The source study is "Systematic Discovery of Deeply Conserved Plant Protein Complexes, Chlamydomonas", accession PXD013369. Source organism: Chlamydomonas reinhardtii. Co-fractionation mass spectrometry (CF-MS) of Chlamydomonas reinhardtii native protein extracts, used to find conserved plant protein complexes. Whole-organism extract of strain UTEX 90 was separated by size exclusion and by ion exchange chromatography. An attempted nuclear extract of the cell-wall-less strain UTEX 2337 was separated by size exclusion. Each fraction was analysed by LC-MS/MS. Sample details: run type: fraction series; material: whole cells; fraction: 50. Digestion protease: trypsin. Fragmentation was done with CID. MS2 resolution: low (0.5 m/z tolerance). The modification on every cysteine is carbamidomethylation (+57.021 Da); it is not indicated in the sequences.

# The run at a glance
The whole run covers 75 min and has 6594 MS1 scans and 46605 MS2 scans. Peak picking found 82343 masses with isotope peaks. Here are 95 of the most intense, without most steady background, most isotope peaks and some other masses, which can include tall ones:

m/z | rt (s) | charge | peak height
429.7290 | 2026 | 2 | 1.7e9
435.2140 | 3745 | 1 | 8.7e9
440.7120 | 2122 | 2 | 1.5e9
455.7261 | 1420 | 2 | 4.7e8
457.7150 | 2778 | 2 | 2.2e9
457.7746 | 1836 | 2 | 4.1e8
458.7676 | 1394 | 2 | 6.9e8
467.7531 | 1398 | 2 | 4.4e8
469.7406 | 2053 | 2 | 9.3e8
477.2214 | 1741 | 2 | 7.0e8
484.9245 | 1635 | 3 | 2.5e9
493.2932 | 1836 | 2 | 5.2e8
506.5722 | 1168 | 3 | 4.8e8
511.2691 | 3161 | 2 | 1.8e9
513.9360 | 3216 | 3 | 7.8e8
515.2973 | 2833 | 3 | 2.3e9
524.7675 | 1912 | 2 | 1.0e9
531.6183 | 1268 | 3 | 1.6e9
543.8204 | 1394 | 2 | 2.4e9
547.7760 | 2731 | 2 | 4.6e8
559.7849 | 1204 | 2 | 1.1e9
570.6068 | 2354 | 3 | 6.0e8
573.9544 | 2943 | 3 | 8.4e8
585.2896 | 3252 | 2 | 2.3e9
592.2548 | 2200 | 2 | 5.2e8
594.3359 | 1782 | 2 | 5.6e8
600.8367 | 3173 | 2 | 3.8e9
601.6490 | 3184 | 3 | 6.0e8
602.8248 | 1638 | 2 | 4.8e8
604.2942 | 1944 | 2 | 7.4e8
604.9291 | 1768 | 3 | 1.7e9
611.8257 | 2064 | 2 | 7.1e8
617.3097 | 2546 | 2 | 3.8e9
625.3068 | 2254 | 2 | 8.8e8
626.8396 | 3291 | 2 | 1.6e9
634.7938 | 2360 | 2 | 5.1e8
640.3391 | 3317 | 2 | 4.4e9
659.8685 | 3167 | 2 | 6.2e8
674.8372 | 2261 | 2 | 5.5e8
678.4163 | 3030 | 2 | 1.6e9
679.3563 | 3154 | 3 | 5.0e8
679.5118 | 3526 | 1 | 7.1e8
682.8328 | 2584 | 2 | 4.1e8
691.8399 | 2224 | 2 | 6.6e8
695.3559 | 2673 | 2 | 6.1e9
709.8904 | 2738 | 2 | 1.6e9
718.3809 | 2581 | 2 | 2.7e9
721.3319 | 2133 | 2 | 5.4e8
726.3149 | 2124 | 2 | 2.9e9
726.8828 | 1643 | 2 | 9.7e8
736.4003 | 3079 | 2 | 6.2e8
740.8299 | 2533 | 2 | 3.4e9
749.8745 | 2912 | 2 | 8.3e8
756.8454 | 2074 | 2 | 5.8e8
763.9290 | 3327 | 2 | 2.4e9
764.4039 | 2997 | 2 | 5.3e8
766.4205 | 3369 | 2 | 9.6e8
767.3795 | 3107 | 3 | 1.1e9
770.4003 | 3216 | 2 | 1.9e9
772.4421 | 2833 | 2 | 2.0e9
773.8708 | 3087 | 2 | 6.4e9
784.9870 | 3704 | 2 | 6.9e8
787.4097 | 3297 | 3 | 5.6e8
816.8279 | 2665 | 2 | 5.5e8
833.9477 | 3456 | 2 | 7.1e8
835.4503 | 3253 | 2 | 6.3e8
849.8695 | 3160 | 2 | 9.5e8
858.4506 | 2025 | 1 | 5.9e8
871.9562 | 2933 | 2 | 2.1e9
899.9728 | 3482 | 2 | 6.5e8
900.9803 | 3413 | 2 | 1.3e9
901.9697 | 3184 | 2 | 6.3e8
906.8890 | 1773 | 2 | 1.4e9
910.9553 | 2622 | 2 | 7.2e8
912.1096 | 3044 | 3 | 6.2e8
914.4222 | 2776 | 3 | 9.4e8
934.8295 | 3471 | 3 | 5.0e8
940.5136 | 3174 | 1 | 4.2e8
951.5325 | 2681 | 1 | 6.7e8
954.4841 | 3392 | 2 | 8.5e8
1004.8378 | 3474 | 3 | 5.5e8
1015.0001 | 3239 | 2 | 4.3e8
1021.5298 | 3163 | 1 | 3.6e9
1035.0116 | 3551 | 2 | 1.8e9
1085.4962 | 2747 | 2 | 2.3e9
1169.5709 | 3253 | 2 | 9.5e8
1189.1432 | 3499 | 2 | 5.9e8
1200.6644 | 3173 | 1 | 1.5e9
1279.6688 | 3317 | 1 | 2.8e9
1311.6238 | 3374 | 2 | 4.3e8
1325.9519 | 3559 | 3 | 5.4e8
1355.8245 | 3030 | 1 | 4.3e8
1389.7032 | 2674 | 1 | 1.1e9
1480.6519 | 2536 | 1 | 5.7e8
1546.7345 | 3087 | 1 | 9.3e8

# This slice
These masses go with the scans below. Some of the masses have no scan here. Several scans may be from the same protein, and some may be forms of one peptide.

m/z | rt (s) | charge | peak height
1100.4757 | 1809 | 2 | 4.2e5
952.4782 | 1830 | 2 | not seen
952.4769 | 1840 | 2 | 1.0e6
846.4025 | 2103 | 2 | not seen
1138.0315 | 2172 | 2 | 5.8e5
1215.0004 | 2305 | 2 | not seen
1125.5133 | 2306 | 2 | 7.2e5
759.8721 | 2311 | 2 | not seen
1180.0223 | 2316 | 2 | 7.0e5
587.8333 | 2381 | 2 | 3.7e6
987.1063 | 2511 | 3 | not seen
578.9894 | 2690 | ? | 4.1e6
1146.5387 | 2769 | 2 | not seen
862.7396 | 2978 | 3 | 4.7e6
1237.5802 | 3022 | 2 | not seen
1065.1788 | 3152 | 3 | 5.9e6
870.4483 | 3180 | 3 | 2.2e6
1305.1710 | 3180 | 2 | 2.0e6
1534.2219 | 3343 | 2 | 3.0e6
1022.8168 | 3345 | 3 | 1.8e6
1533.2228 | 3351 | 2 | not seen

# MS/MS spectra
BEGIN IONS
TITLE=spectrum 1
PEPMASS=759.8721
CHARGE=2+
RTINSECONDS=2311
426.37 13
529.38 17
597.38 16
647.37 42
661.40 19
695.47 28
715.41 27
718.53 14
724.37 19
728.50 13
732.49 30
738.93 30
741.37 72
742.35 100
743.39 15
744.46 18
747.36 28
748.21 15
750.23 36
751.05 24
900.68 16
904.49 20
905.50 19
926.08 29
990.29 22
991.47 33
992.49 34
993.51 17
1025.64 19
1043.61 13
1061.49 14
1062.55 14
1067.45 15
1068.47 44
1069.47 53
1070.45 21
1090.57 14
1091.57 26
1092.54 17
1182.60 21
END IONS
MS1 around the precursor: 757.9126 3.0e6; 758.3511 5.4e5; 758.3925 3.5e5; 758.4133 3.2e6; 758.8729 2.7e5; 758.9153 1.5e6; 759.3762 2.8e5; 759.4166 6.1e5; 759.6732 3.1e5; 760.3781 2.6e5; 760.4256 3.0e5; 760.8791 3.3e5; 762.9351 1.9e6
Putative peptide: DGTTTDDAGGVAVALR
Confidence: 90%
Also possible: nothing close
Protein: Chitinase (CHLRE_10g458350v5, A0A2K3DBP7)
Matched peaks:
529.38  y5
742.35  y8
743.39  y8 M+1
990.29  b11
1043.61  y11
1061.49  b12

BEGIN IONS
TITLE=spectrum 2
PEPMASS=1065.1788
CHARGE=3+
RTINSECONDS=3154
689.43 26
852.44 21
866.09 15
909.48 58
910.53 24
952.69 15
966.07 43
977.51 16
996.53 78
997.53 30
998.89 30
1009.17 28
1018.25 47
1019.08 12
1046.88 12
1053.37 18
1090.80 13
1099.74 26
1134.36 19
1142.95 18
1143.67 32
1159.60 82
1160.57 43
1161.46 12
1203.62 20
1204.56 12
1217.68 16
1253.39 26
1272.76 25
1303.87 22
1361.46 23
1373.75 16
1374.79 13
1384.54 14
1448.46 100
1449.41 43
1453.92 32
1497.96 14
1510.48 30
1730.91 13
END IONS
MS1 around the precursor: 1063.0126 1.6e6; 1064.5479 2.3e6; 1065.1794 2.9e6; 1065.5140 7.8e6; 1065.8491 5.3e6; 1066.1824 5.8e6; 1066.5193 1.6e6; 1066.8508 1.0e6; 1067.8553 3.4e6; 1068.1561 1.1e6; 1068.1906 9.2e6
Putative peptide: KAQVPYCVSLAWSADGSTLYSGYTDGQIR
Confidence: 99%
Also possible: nothing close
Protein: Small ribosomal subunit protein RACK1 (GBLP, P25387)
Matched peaks:
689.43  y6
852.44  y7
909.48  y8
910.53  y8 M+1
952.69  b18-H2O(2+)
996.53  y9
997.53  y9 M+1
1009.17  b19-H2O(2+)
1018.25  b19(2+)
1090.80  b20-H2O(2+)
1099.74  b20(2+)
1142.95  b21(2+)
1159.60  y10
1160.57  y10 M+1
1217.68  b11
1253.39  b23(2+)
1272.76  y11
1303.87  b24(2+)
1361.46  b25(2+)
1373.75  y12
1374.79  y12 M+1
1384.54  y25(2+)
1453.92  b27(2+)
1497.96  y27(2+)
1510.48  b28(2+)

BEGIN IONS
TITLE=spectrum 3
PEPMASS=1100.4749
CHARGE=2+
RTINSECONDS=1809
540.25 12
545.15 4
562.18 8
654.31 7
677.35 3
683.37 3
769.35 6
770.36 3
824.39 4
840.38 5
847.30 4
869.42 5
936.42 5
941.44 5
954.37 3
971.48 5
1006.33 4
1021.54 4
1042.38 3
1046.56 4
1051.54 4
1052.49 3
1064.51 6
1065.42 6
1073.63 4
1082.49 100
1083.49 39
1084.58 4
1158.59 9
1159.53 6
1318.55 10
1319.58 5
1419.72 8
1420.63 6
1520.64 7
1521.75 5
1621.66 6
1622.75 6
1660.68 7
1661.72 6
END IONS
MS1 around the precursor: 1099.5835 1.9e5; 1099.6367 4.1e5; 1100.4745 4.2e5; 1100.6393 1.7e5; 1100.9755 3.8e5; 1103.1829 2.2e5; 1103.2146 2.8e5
Putative peptide: SAFTTATTTCGCTADNPGGGPR
Confidence: 99%
Also possible: nothing close
Protein: Chitinase (CHLRE_10g458350v5, A0A2K3DBP7)
Matched peaks:
540.25  y6
562.18  b6-NH3
654.31  y7
769.35  y8
770.36  y8 M+1
840.38  y9
941.44  y10
1021.54  y20(2+)
1042.38  b10
1082.49  b11-NH3
1083.49  b11-NH3 M+1
1158.59  y12
1159.53  y12 M+1
1318.55  y13
1319.58  y13 M+1
1419.72  y14
1420.63  y14 M+1
1520.64  y15
1521.75  y15 M+1
1621.66  y16
1622.75  y16 M+1
1660.68  b16
1661.72  b16 M+1

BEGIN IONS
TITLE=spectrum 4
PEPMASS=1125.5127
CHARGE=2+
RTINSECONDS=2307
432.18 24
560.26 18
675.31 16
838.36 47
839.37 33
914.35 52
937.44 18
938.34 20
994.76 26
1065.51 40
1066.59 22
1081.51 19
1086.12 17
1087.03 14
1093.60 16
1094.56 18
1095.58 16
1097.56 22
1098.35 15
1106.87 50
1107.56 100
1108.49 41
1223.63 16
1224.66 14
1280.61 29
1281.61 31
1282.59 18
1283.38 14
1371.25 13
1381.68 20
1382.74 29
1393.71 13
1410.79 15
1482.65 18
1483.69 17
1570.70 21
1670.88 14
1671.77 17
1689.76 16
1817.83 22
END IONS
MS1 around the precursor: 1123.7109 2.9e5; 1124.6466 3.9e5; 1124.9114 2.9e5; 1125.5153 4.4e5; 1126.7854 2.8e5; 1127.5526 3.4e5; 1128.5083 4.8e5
Putative peptide: YTLEATSTTGSAQVYDQPCR with an M+2 precursor
Confidence: 75%
Also possible: YTLEATSTTGSAQ(deam)VYDQPCR with an M+1 precursor 25%
Protein: Chitinase (CHLRE_10g458350v5, A0A2K3DBP7)
Matched peaks, assuming the first:
432.18  y3
560.26  y4 or b5-H2O
675.31  y5
838.36  y6
839.37  y6 M+1
937.44  y7
1065.51  y8
1066.59  y8 M+1
1094.56  b11-H2O
1223.63  y10
1224.66  y10 M+1
1280.61  y11
1381.68  y12
1382.74  a14
1393.71  b14-NH3
1410.79  b14
1482.65  y13
1483.69  y13 M+1
1670.88  y15 or b16-H2O
1671.77  b16-NH3

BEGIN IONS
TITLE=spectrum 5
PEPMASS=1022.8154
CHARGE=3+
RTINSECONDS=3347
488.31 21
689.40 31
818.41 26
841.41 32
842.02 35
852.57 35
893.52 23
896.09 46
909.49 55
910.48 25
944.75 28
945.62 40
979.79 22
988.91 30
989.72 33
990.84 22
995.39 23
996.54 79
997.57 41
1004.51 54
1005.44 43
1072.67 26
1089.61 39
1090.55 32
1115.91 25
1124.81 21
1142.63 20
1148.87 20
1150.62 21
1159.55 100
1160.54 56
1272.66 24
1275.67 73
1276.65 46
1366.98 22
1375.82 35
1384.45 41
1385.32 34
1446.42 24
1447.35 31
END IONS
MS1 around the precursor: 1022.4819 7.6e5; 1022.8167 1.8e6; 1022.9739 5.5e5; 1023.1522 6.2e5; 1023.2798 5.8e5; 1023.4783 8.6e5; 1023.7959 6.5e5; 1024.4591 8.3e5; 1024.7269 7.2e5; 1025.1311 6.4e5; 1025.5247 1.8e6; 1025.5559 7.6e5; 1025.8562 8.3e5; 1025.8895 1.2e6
Putative peptide: AQVPYCVSLAWSADGSTLYSGYTDGQIR with an M+1 precursor
Confidence: 90%
Also possible: nothing close
Protein: Small ribosomal subunit protein RACK1 (GBLP, P25387)
Matched peaks:
689.40  y6
818.41  b7
852.57  y16(2+) or y7
896.09  y17(2+)
909.49  y8
910.48  y8 M+1
988.91  y18(2+)
996.54  y9
997.57  y9 M+1
1089.61  b10
1090.55  b10 M+1
1124.81  y21(2+)
1142.63  y10-NH3
1159.55  y10
1160.54  y10 M+1
1272.66  y11
1275.67  b11
1276.65  b11 M+1
1384.45  y25(2+)
1446.42  b27(2+)

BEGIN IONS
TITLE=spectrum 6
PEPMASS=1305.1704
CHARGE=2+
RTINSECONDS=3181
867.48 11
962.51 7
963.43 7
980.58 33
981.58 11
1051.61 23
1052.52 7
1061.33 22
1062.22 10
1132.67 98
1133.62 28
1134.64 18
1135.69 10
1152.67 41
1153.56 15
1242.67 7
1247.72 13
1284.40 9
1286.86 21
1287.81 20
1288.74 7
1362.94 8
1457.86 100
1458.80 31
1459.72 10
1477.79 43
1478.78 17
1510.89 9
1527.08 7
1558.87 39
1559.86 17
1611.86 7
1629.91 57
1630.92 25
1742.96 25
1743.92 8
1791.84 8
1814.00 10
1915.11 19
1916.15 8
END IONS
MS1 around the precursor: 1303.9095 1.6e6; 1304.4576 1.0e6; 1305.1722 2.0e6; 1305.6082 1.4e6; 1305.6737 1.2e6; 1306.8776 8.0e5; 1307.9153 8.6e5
Putative peptide: GHTNWVTAIATPLDPSSNTLLSASR
Confidence: 90%
Also possible: nothing close
Protein: Small ribosomal subunit protein RACK1 (GBLP, P25387)
Matched peaks:
867.48  b8
962.51  b9-H2O
980.58  b9
981.58  b9 M+1
1051.61  b10
1052.52  b10 M+1
1132.67  y11
1133.62  y11 M+1
1152.67  b11
1153.56  b11 M+1
1247.72  y12
1362.94  b13
1457.86  y14
1458.80  y14 M+1
1477.79  b14
1478.78  b14 M+1
1558.87  y15
1559.86  y15 M+1
1611.86  y16-H2O
1629.91  y16
1630.92  y16 M+1
1742.96  y17
1743.92  y17 M+1
1814.00  y18
1915.11  y19
1916.15  y19 M+1

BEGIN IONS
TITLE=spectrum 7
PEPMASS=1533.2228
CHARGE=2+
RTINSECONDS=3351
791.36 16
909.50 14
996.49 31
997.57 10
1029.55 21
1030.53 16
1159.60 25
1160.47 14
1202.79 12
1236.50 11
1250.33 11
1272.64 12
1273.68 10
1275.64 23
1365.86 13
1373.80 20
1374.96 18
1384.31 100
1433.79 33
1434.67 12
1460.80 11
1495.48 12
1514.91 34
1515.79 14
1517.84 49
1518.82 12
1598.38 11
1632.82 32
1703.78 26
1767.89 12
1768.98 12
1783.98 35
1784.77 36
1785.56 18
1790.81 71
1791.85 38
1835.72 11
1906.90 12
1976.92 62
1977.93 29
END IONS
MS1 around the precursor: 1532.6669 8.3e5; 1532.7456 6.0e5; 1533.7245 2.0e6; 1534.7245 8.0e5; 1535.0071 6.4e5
Against scan 2, the neutral mass is about 128.08 Da lighter. Recurring here: that scan's y8, y9, y10, y11, y12 and y25(2+).
Putative peptide: AQVPYCVSLAWSADGSTLYSGYTDGQIR
Confidence: 90%
Also possible: nothing close
Protein: Small ribosomal subunit protein RACK1 (GBLP, P25387)
Matched peaks:
909.50  y8
996.49  y9
997.57  y9 M+1
1159.60  y10
1160.47  y10 M+1
1272.64  y11
1273.68  y11 M+1
1275.64  b11
1373.80  y12
1374.96  y12 M+1
1384.31  y25(2+)
1433.79  b13
1434.67  b13 M+1
1460.80  y13
1517.84  y14
1518.82  y14 M+1
1632.82  y15
1703.78  y16
1790.81  y17
1791.85  y17 M+1
1906.90  b18
1976.92  y18
1977.93  y18 M+1

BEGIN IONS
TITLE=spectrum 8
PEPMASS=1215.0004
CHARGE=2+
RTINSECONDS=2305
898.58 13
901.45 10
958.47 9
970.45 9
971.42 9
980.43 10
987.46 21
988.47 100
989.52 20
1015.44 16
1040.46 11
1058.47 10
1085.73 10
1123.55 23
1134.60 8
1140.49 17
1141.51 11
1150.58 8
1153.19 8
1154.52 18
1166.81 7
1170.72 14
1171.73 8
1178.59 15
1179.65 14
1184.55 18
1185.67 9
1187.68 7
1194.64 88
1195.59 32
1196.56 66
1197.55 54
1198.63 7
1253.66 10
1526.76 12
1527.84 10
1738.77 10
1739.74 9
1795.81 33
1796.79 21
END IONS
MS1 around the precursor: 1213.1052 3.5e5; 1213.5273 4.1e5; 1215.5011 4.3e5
Putative peptide: EECDVGPDGSELCSTTCSVTPK with an M+1 precursor
Confidence: 90%
Also possible: nothing close
Protein: Chitinase (CHLRE_10g458350v5, A0A2K3DBP7)
Matched peaks:
898.58  y17(2+)
980.43  y9
1085.73  y20(2+)
1123.55  y10-NH3
1140.49  y10
1141.51  y10 M+1
1253.66  y11
1526.76  y14
1527.84  y14 M+1
1738.77  y16
1739.74  y16 M+1
1795.81  y17
1796.79  y17 M+1

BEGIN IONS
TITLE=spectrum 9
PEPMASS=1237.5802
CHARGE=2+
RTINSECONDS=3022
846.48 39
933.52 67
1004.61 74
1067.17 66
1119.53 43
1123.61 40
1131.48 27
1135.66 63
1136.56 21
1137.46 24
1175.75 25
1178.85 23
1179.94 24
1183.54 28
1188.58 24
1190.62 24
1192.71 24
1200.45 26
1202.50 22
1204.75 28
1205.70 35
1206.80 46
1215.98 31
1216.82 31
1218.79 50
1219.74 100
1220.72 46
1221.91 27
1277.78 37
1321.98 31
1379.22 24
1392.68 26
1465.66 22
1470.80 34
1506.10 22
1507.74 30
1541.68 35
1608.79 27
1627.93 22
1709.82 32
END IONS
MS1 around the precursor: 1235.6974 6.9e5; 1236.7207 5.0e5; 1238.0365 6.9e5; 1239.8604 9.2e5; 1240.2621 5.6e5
Putative peptide: LDLPYYTTDDAAMASGGAAQTSVR
Confidence: 99%
Also possible: nothing close
Protein: Chitinase (CHLRE_10g458350v5, A0A2K3DBP7)
Matched peaks:
846.48  y9
933.52  y10
1004.61  y11
1067.17  y21(2+)
1123.61  y22(2+)
1135.66  y12
1136.56  y12 M+1
1188.58  y13-H2O
1206.80  y13
1277.78  y14
1392.68  y15
1470.80  b13
1507.74  y16
1541.68  b14
1608.79  y17
1709.82  y18

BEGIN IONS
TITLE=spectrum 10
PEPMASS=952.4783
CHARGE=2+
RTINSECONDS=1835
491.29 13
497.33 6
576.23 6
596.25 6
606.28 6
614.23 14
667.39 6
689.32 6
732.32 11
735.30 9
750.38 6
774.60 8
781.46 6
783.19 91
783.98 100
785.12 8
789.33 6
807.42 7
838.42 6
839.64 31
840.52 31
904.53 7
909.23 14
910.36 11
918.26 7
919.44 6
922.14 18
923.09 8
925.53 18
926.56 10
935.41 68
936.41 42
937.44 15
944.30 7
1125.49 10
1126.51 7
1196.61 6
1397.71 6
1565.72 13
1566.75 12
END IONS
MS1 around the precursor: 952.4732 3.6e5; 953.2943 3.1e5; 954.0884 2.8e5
Putative peptide: LLLPAGGSAGSGSSSSGSAGGAR
Confidence: 60%
Also possible: other 40%
Protein: Chitinase (CHLRE_10g458350v5, A0A2K3DBP7), if the peptide is right
Matched peaks:
732.32  y9-NH3
783.19  y20(2+)
839.64  y21(2+)

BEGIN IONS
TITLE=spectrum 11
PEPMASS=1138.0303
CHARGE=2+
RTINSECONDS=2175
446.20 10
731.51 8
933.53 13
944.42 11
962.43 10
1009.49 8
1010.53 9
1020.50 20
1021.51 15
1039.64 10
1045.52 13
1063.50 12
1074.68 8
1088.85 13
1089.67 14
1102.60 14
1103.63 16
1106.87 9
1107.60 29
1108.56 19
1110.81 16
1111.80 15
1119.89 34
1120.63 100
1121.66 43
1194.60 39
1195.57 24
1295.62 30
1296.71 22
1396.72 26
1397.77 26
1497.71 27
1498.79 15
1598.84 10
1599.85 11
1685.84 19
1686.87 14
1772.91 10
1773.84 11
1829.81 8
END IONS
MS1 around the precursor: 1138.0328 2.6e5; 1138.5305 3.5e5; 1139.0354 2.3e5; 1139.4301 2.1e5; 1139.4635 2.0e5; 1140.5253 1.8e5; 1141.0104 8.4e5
Putative peptide: GGDATTSSTTTTSSSSDTALSALR
Confidence: 99%
Also possible: nothing close
Protein: Elongator complex protein 2 (CHLRE_10g462750v5, A0A2K3DC06)
Matched peaks:
446.20  y4
731.51  y7
933.53  y9
962.43  b11-H2O
1020.50  y10
1021.51  y10 M+1
1063.50  b12-H2O
1107.60  y11
1108.56  y11 M+1
1194.60  y12
1195.57  y12 M+1
1295.62  y13
1296.71  y13 M+1
1396.72  y14
1397.77  y14 M+1
1497.71  y15
1498.79  y15 M+1
1598.84  y16
1599.85  y16 M+1
1685.84  y17
1686.87  y17 M+1
1772.91  y18
1773.84  y18 M+1
1829.81  b20

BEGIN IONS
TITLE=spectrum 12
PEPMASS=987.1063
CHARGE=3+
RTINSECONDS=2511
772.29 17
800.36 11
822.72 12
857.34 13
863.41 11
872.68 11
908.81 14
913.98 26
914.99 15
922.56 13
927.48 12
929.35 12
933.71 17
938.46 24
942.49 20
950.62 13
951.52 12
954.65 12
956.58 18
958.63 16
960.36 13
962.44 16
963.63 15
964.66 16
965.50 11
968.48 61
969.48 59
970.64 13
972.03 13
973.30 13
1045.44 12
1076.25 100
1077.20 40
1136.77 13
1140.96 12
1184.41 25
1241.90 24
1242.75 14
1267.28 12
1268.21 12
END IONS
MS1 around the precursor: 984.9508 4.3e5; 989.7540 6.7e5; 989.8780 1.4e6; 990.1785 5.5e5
Putative peptide: FSGGGADSEPQVACASSADAHVYVAGYER with an M+1 precursor
Confidence: 90%
Also possible: nothing close
Protein: Chitinase (CHLRE_10g458350v5, A0A2K3DBP7)
Matched peaks:
857.34  y7
913.98  y17(2+)
933.71  b20(2+)
956.58  y8
1076.25  y20(2+)

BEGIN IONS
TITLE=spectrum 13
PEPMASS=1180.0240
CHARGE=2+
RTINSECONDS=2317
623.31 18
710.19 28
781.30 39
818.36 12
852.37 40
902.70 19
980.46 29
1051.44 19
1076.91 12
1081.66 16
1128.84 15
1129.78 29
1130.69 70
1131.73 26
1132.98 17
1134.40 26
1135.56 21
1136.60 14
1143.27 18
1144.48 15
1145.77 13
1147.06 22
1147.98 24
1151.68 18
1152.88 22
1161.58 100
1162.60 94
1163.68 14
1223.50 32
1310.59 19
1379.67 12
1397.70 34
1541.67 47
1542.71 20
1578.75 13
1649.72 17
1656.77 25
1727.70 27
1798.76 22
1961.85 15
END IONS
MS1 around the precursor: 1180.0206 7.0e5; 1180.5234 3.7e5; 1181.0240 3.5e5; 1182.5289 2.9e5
Putative peptide: QVAVYAADGSSSGWQAASGSCSGR
Confidence: 98%
Also possible: nothing close
Protein: Chitinase (CHLRE_10g458350v5, A0A2K3DBP7)
Matched peaks:
623.31  y6
710.19  y7
781.30  y8
818.36  b8
852.37  y9
980.46  y10
1223.50  y12
1310.59  y13
1379.67  b14
1397.70  y14
1541.67  y16
1542.71  y16 M+1
1578.75  b16
1649.72  b17
1656.77  y17
1727.70  y18
1798.76  y19
1961.85  y20

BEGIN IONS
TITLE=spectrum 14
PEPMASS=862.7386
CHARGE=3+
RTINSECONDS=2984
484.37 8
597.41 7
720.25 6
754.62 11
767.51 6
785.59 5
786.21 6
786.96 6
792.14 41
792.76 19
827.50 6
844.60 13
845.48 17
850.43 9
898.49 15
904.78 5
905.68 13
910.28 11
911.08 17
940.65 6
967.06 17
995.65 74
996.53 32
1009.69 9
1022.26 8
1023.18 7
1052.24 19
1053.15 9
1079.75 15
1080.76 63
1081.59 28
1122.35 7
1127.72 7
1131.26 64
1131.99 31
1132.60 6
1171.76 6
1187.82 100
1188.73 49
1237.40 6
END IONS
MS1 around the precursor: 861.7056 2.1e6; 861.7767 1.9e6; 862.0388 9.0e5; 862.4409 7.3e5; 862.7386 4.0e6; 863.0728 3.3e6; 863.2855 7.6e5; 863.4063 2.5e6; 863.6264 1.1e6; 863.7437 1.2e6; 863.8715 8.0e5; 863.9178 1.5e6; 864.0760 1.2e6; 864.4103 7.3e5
Putative peptide: no peptide assigned

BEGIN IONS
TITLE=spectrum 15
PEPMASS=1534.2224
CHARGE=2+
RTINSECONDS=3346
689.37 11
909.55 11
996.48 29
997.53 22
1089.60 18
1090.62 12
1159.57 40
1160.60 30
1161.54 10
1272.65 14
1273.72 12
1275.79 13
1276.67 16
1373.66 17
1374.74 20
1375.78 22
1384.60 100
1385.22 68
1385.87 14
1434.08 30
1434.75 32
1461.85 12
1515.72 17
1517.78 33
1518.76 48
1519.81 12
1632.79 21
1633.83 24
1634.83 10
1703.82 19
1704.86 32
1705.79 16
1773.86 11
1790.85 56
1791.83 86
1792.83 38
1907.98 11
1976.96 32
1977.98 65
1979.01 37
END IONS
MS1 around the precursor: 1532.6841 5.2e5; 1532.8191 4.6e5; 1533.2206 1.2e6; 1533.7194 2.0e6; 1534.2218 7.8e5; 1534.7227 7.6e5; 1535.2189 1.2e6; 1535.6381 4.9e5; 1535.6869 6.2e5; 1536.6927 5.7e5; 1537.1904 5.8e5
Putative peptide: AQVPYCVSLAWSADGSTLYSGYTDGQIR with an M+2 precursor
Confidence: 85%
Also possible: AQ(deam)VPYCVSLAWSADGSTLYSGYTDGQIR with an M+1 precursor 5%
Protein: Small ribosomal subunit protein RACK1 (GBLP, P25387)
Matched peaks, assuming the first:
689.37  y6
909.55  y8
996.48  y9
997.53  y9 M+1
1089.60  b10
1090.62  b10 M+1
1159.57  y10
1160.60  y10 M+1
1272.65  y11
1273.72  y11 M+1
1275.79  b11
1373.66  y12
1384.60  y25(2+)
1517.78  y14
1632.79  y15
1633.83  y15 M+1
1703.82  y16
1773.86  y17-NH3
1790.85  y17
1976.96  y18

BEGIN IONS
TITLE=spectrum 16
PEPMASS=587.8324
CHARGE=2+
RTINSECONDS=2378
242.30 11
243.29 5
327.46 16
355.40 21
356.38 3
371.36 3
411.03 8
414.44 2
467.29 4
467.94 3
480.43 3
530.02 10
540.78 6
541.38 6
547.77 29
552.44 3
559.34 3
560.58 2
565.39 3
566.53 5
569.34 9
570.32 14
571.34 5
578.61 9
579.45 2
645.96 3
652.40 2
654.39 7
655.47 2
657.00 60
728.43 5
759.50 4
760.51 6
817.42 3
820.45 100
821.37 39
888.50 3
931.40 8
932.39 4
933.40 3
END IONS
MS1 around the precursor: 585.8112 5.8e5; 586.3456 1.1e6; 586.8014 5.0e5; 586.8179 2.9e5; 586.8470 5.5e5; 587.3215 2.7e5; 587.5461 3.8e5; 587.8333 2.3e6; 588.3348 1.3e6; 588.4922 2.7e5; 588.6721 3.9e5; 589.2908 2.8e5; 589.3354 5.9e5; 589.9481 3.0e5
Putative peptide: no peptide assigned

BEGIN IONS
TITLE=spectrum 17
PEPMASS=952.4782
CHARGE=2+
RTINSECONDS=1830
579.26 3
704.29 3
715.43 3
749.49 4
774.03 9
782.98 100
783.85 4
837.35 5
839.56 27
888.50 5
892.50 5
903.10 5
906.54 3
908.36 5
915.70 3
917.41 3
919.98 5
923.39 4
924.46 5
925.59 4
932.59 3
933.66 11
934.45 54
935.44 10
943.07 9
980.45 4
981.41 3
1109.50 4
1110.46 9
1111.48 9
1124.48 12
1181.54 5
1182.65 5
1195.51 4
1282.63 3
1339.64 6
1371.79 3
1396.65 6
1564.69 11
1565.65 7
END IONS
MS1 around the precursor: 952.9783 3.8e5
Putative peptide: LLLPAGGSAGSGSSSSGSAGGAR
Confidence: 99%
Also possible: nothing close
Protein: Chitinase (CHLRE_10g458350v5, A0A2K3DBP7)
Matched peaks:
749.49  y9
774.03  y20-H2O(2+)
782.98  y20(2+)
837.35  b10
839.56  y21(2+)
906.54  b11-H2O
923.39  y11
924.46  b11
925.59  b11 M+1
980.45  y12
1124.48  y14
1195.51  y15
1282.63  y16
1339.64  y17
1396.65  y18
1564.69  y20
1565.65  y20 M+1

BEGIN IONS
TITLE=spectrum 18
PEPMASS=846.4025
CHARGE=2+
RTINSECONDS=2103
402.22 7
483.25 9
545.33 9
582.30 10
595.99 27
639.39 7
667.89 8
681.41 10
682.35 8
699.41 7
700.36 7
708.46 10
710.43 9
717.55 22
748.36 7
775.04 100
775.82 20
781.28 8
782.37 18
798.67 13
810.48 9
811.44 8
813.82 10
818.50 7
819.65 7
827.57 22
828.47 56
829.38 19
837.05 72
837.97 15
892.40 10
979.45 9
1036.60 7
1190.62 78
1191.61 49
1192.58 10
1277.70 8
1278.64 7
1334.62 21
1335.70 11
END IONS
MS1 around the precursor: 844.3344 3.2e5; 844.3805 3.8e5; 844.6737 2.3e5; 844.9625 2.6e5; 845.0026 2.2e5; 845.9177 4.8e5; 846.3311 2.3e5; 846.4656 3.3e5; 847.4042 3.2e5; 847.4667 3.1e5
Putative peptide: WAVGSPGGSGSGSCVAVR with an M+1 precursor
Confidence: 90%
Also possible: nothing close
Protein: Chitinase (CHLRE_10g458350v5, A0A2K3DBP7)
Matched peaks:
483.25  b5-H2O
595.99  y13(2+)
639.39  y14(2+)
667.89  y15(2+)
708.46  y16-H2O(2+)
717.55  y16(2+)
748.36  y7
781.28  b9-H2O
818.50  y8-NH3
837.05  precursor-H2O(2+)
892.40  y9
979.45  y10
1036.60  y11
1190.62  y13
1191.61  y13 M+1
1277.70  y14
1278.64  y14 M+1
1334.62  y15
1335.70  y15 M+1

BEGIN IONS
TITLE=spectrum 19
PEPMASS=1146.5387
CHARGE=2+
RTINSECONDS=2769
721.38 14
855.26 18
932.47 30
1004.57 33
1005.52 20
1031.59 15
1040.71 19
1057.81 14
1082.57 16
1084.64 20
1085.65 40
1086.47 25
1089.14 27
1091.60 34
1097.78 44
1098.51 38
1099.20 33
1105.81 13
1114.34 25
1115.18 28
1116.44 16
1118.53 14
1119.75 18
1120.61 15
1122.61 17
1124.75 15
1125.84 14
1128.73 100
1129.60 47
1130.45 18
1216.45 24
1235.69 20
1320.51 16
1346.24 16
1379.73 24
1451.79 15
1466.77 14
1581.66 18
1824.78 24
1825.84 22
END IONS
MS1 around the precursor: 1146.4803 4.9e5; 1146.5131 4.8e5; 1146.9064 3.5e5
Putative peptide: VLAAIGGEDSGSGSSGPEDAAAFAR
Confidence: 90%
Also possible: nothing close
Protein: Chitinase (CHLRE_10g458350v5, A0A2K3DBP7)
Matched peaks:
721.38  y7
1004.57  y10
1005.52  y10 M+1
1031.59  y23-H2O(2+)
1040.71  y23(2+)
1057.81  b12
1091.60  y11
1235.69  y13
1379.73  y15
1466.77  y16
1581.66  y17
1824.78  y20
1825.84  y20 M+1

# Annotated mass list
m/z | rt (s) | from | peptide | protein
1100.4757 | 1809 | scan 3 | SAFTTATTTCGCTADNPGGGPR | Chitinase (A0A2K3DBP7)
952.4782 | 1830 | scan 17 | LLLPAGGSAGSGSSSSGSAGGAR | Chitinase (A0A2K3DBP7)
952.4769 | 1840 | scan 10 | LLLPAGGSAGSGSSSSGSAGGAR (uncertain) | Chitinase (A0A2K3DBP7), if the peptide is right
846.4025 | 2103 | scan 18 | WAVGSPGGSGSGSCVAVR with an M+1 precursor | Chitinase (A0A2K3DBP7)
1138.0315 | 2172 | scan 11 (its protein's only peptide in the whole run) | GGDATTSSTTTTSSSSDTALSALR | Elongator complex protein 2 (A0A2K3DC06) (rests on one peptide)
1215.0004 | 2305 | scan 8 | EECDVGPDGSELCSTTCSVTPK with an M+1 precursor | Chitinase (A0A2K3DBP7)
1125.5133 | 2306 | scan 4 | YTLEATSTTGSAQVYDQPCR with an M+2 precursor (uncertain) | Chitinase (A0A2K3DBP7)
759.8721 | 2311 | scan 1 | DGTTTDDAGGVAVALR | Chitinase (A0A2K3DBP7)
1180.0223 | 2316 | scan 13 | QVAVYAADGSSSGWQAASGSCSGR | Chitinase (A0A2K3DBP7)
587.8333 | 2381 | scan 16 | no label | -
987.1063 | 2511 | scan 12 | FSGGGADSEPQVACASSADAHVYVAGYER with an M+1 precursor | Chitinase (A0A2K3DBP7)
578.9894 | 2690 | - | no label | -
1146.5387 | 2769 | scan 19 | VLAAIGGEDSGSGSSGPEDAAAFAR | Chitinase (A0A2K3DBP7)
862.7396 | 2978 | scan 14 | no label | -
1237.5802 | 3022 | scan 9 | LDLPYYTTDDAAMASGGAAQTSVR | Chitinase (A0A2K3DBP7)
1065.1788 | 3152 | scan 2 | KAQVPYCVSLAWSADGSTLYSGYTDGQIR | GBLP
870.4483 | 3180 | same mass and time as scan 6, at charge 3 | GHTNWVTAIATPLDPSSNTLLSASR | GBLP
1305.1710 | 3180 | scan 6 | GHTNWVTAIATPLDPSSNTLLSASR | GBLP
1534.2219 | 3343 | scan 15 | AQVPYCVSLAWSADGSTLYSGYTDGQIR with an M+2 precursor | GBLP
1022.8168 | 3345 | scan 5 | AQVPYCVSLAWSADGSTLYSGYTDGQIR with an M+1 precursor | GBLP
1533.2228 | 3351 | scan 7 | AQVPYCVSLAWSADGSTLYSGYTDGQIR | GBLP

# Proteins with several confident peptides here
- Scans 1, 3, 4, 8, 9, 12, 13, 17, 18 and 19: 10 peptides of Chitinase (CHLRE_10g458350v5, A0A2K3DBP7). These scans cover residues 763-791, 992-1016, 1207-1229, 3061-3084, 3434-3451, 3502-3525, 4012-4027, 4514-4533, 6438-6459 and 6594-6615 of its 9051 residues. Scan 10 may belong here too.
- Scans 2, 5, 6, 7 and 15: 3 peptides of Small ribosomal subunit protein RACK1 (GBLP, P25387). These scans cover residues 13-37 and 282-310 of its 318 residues.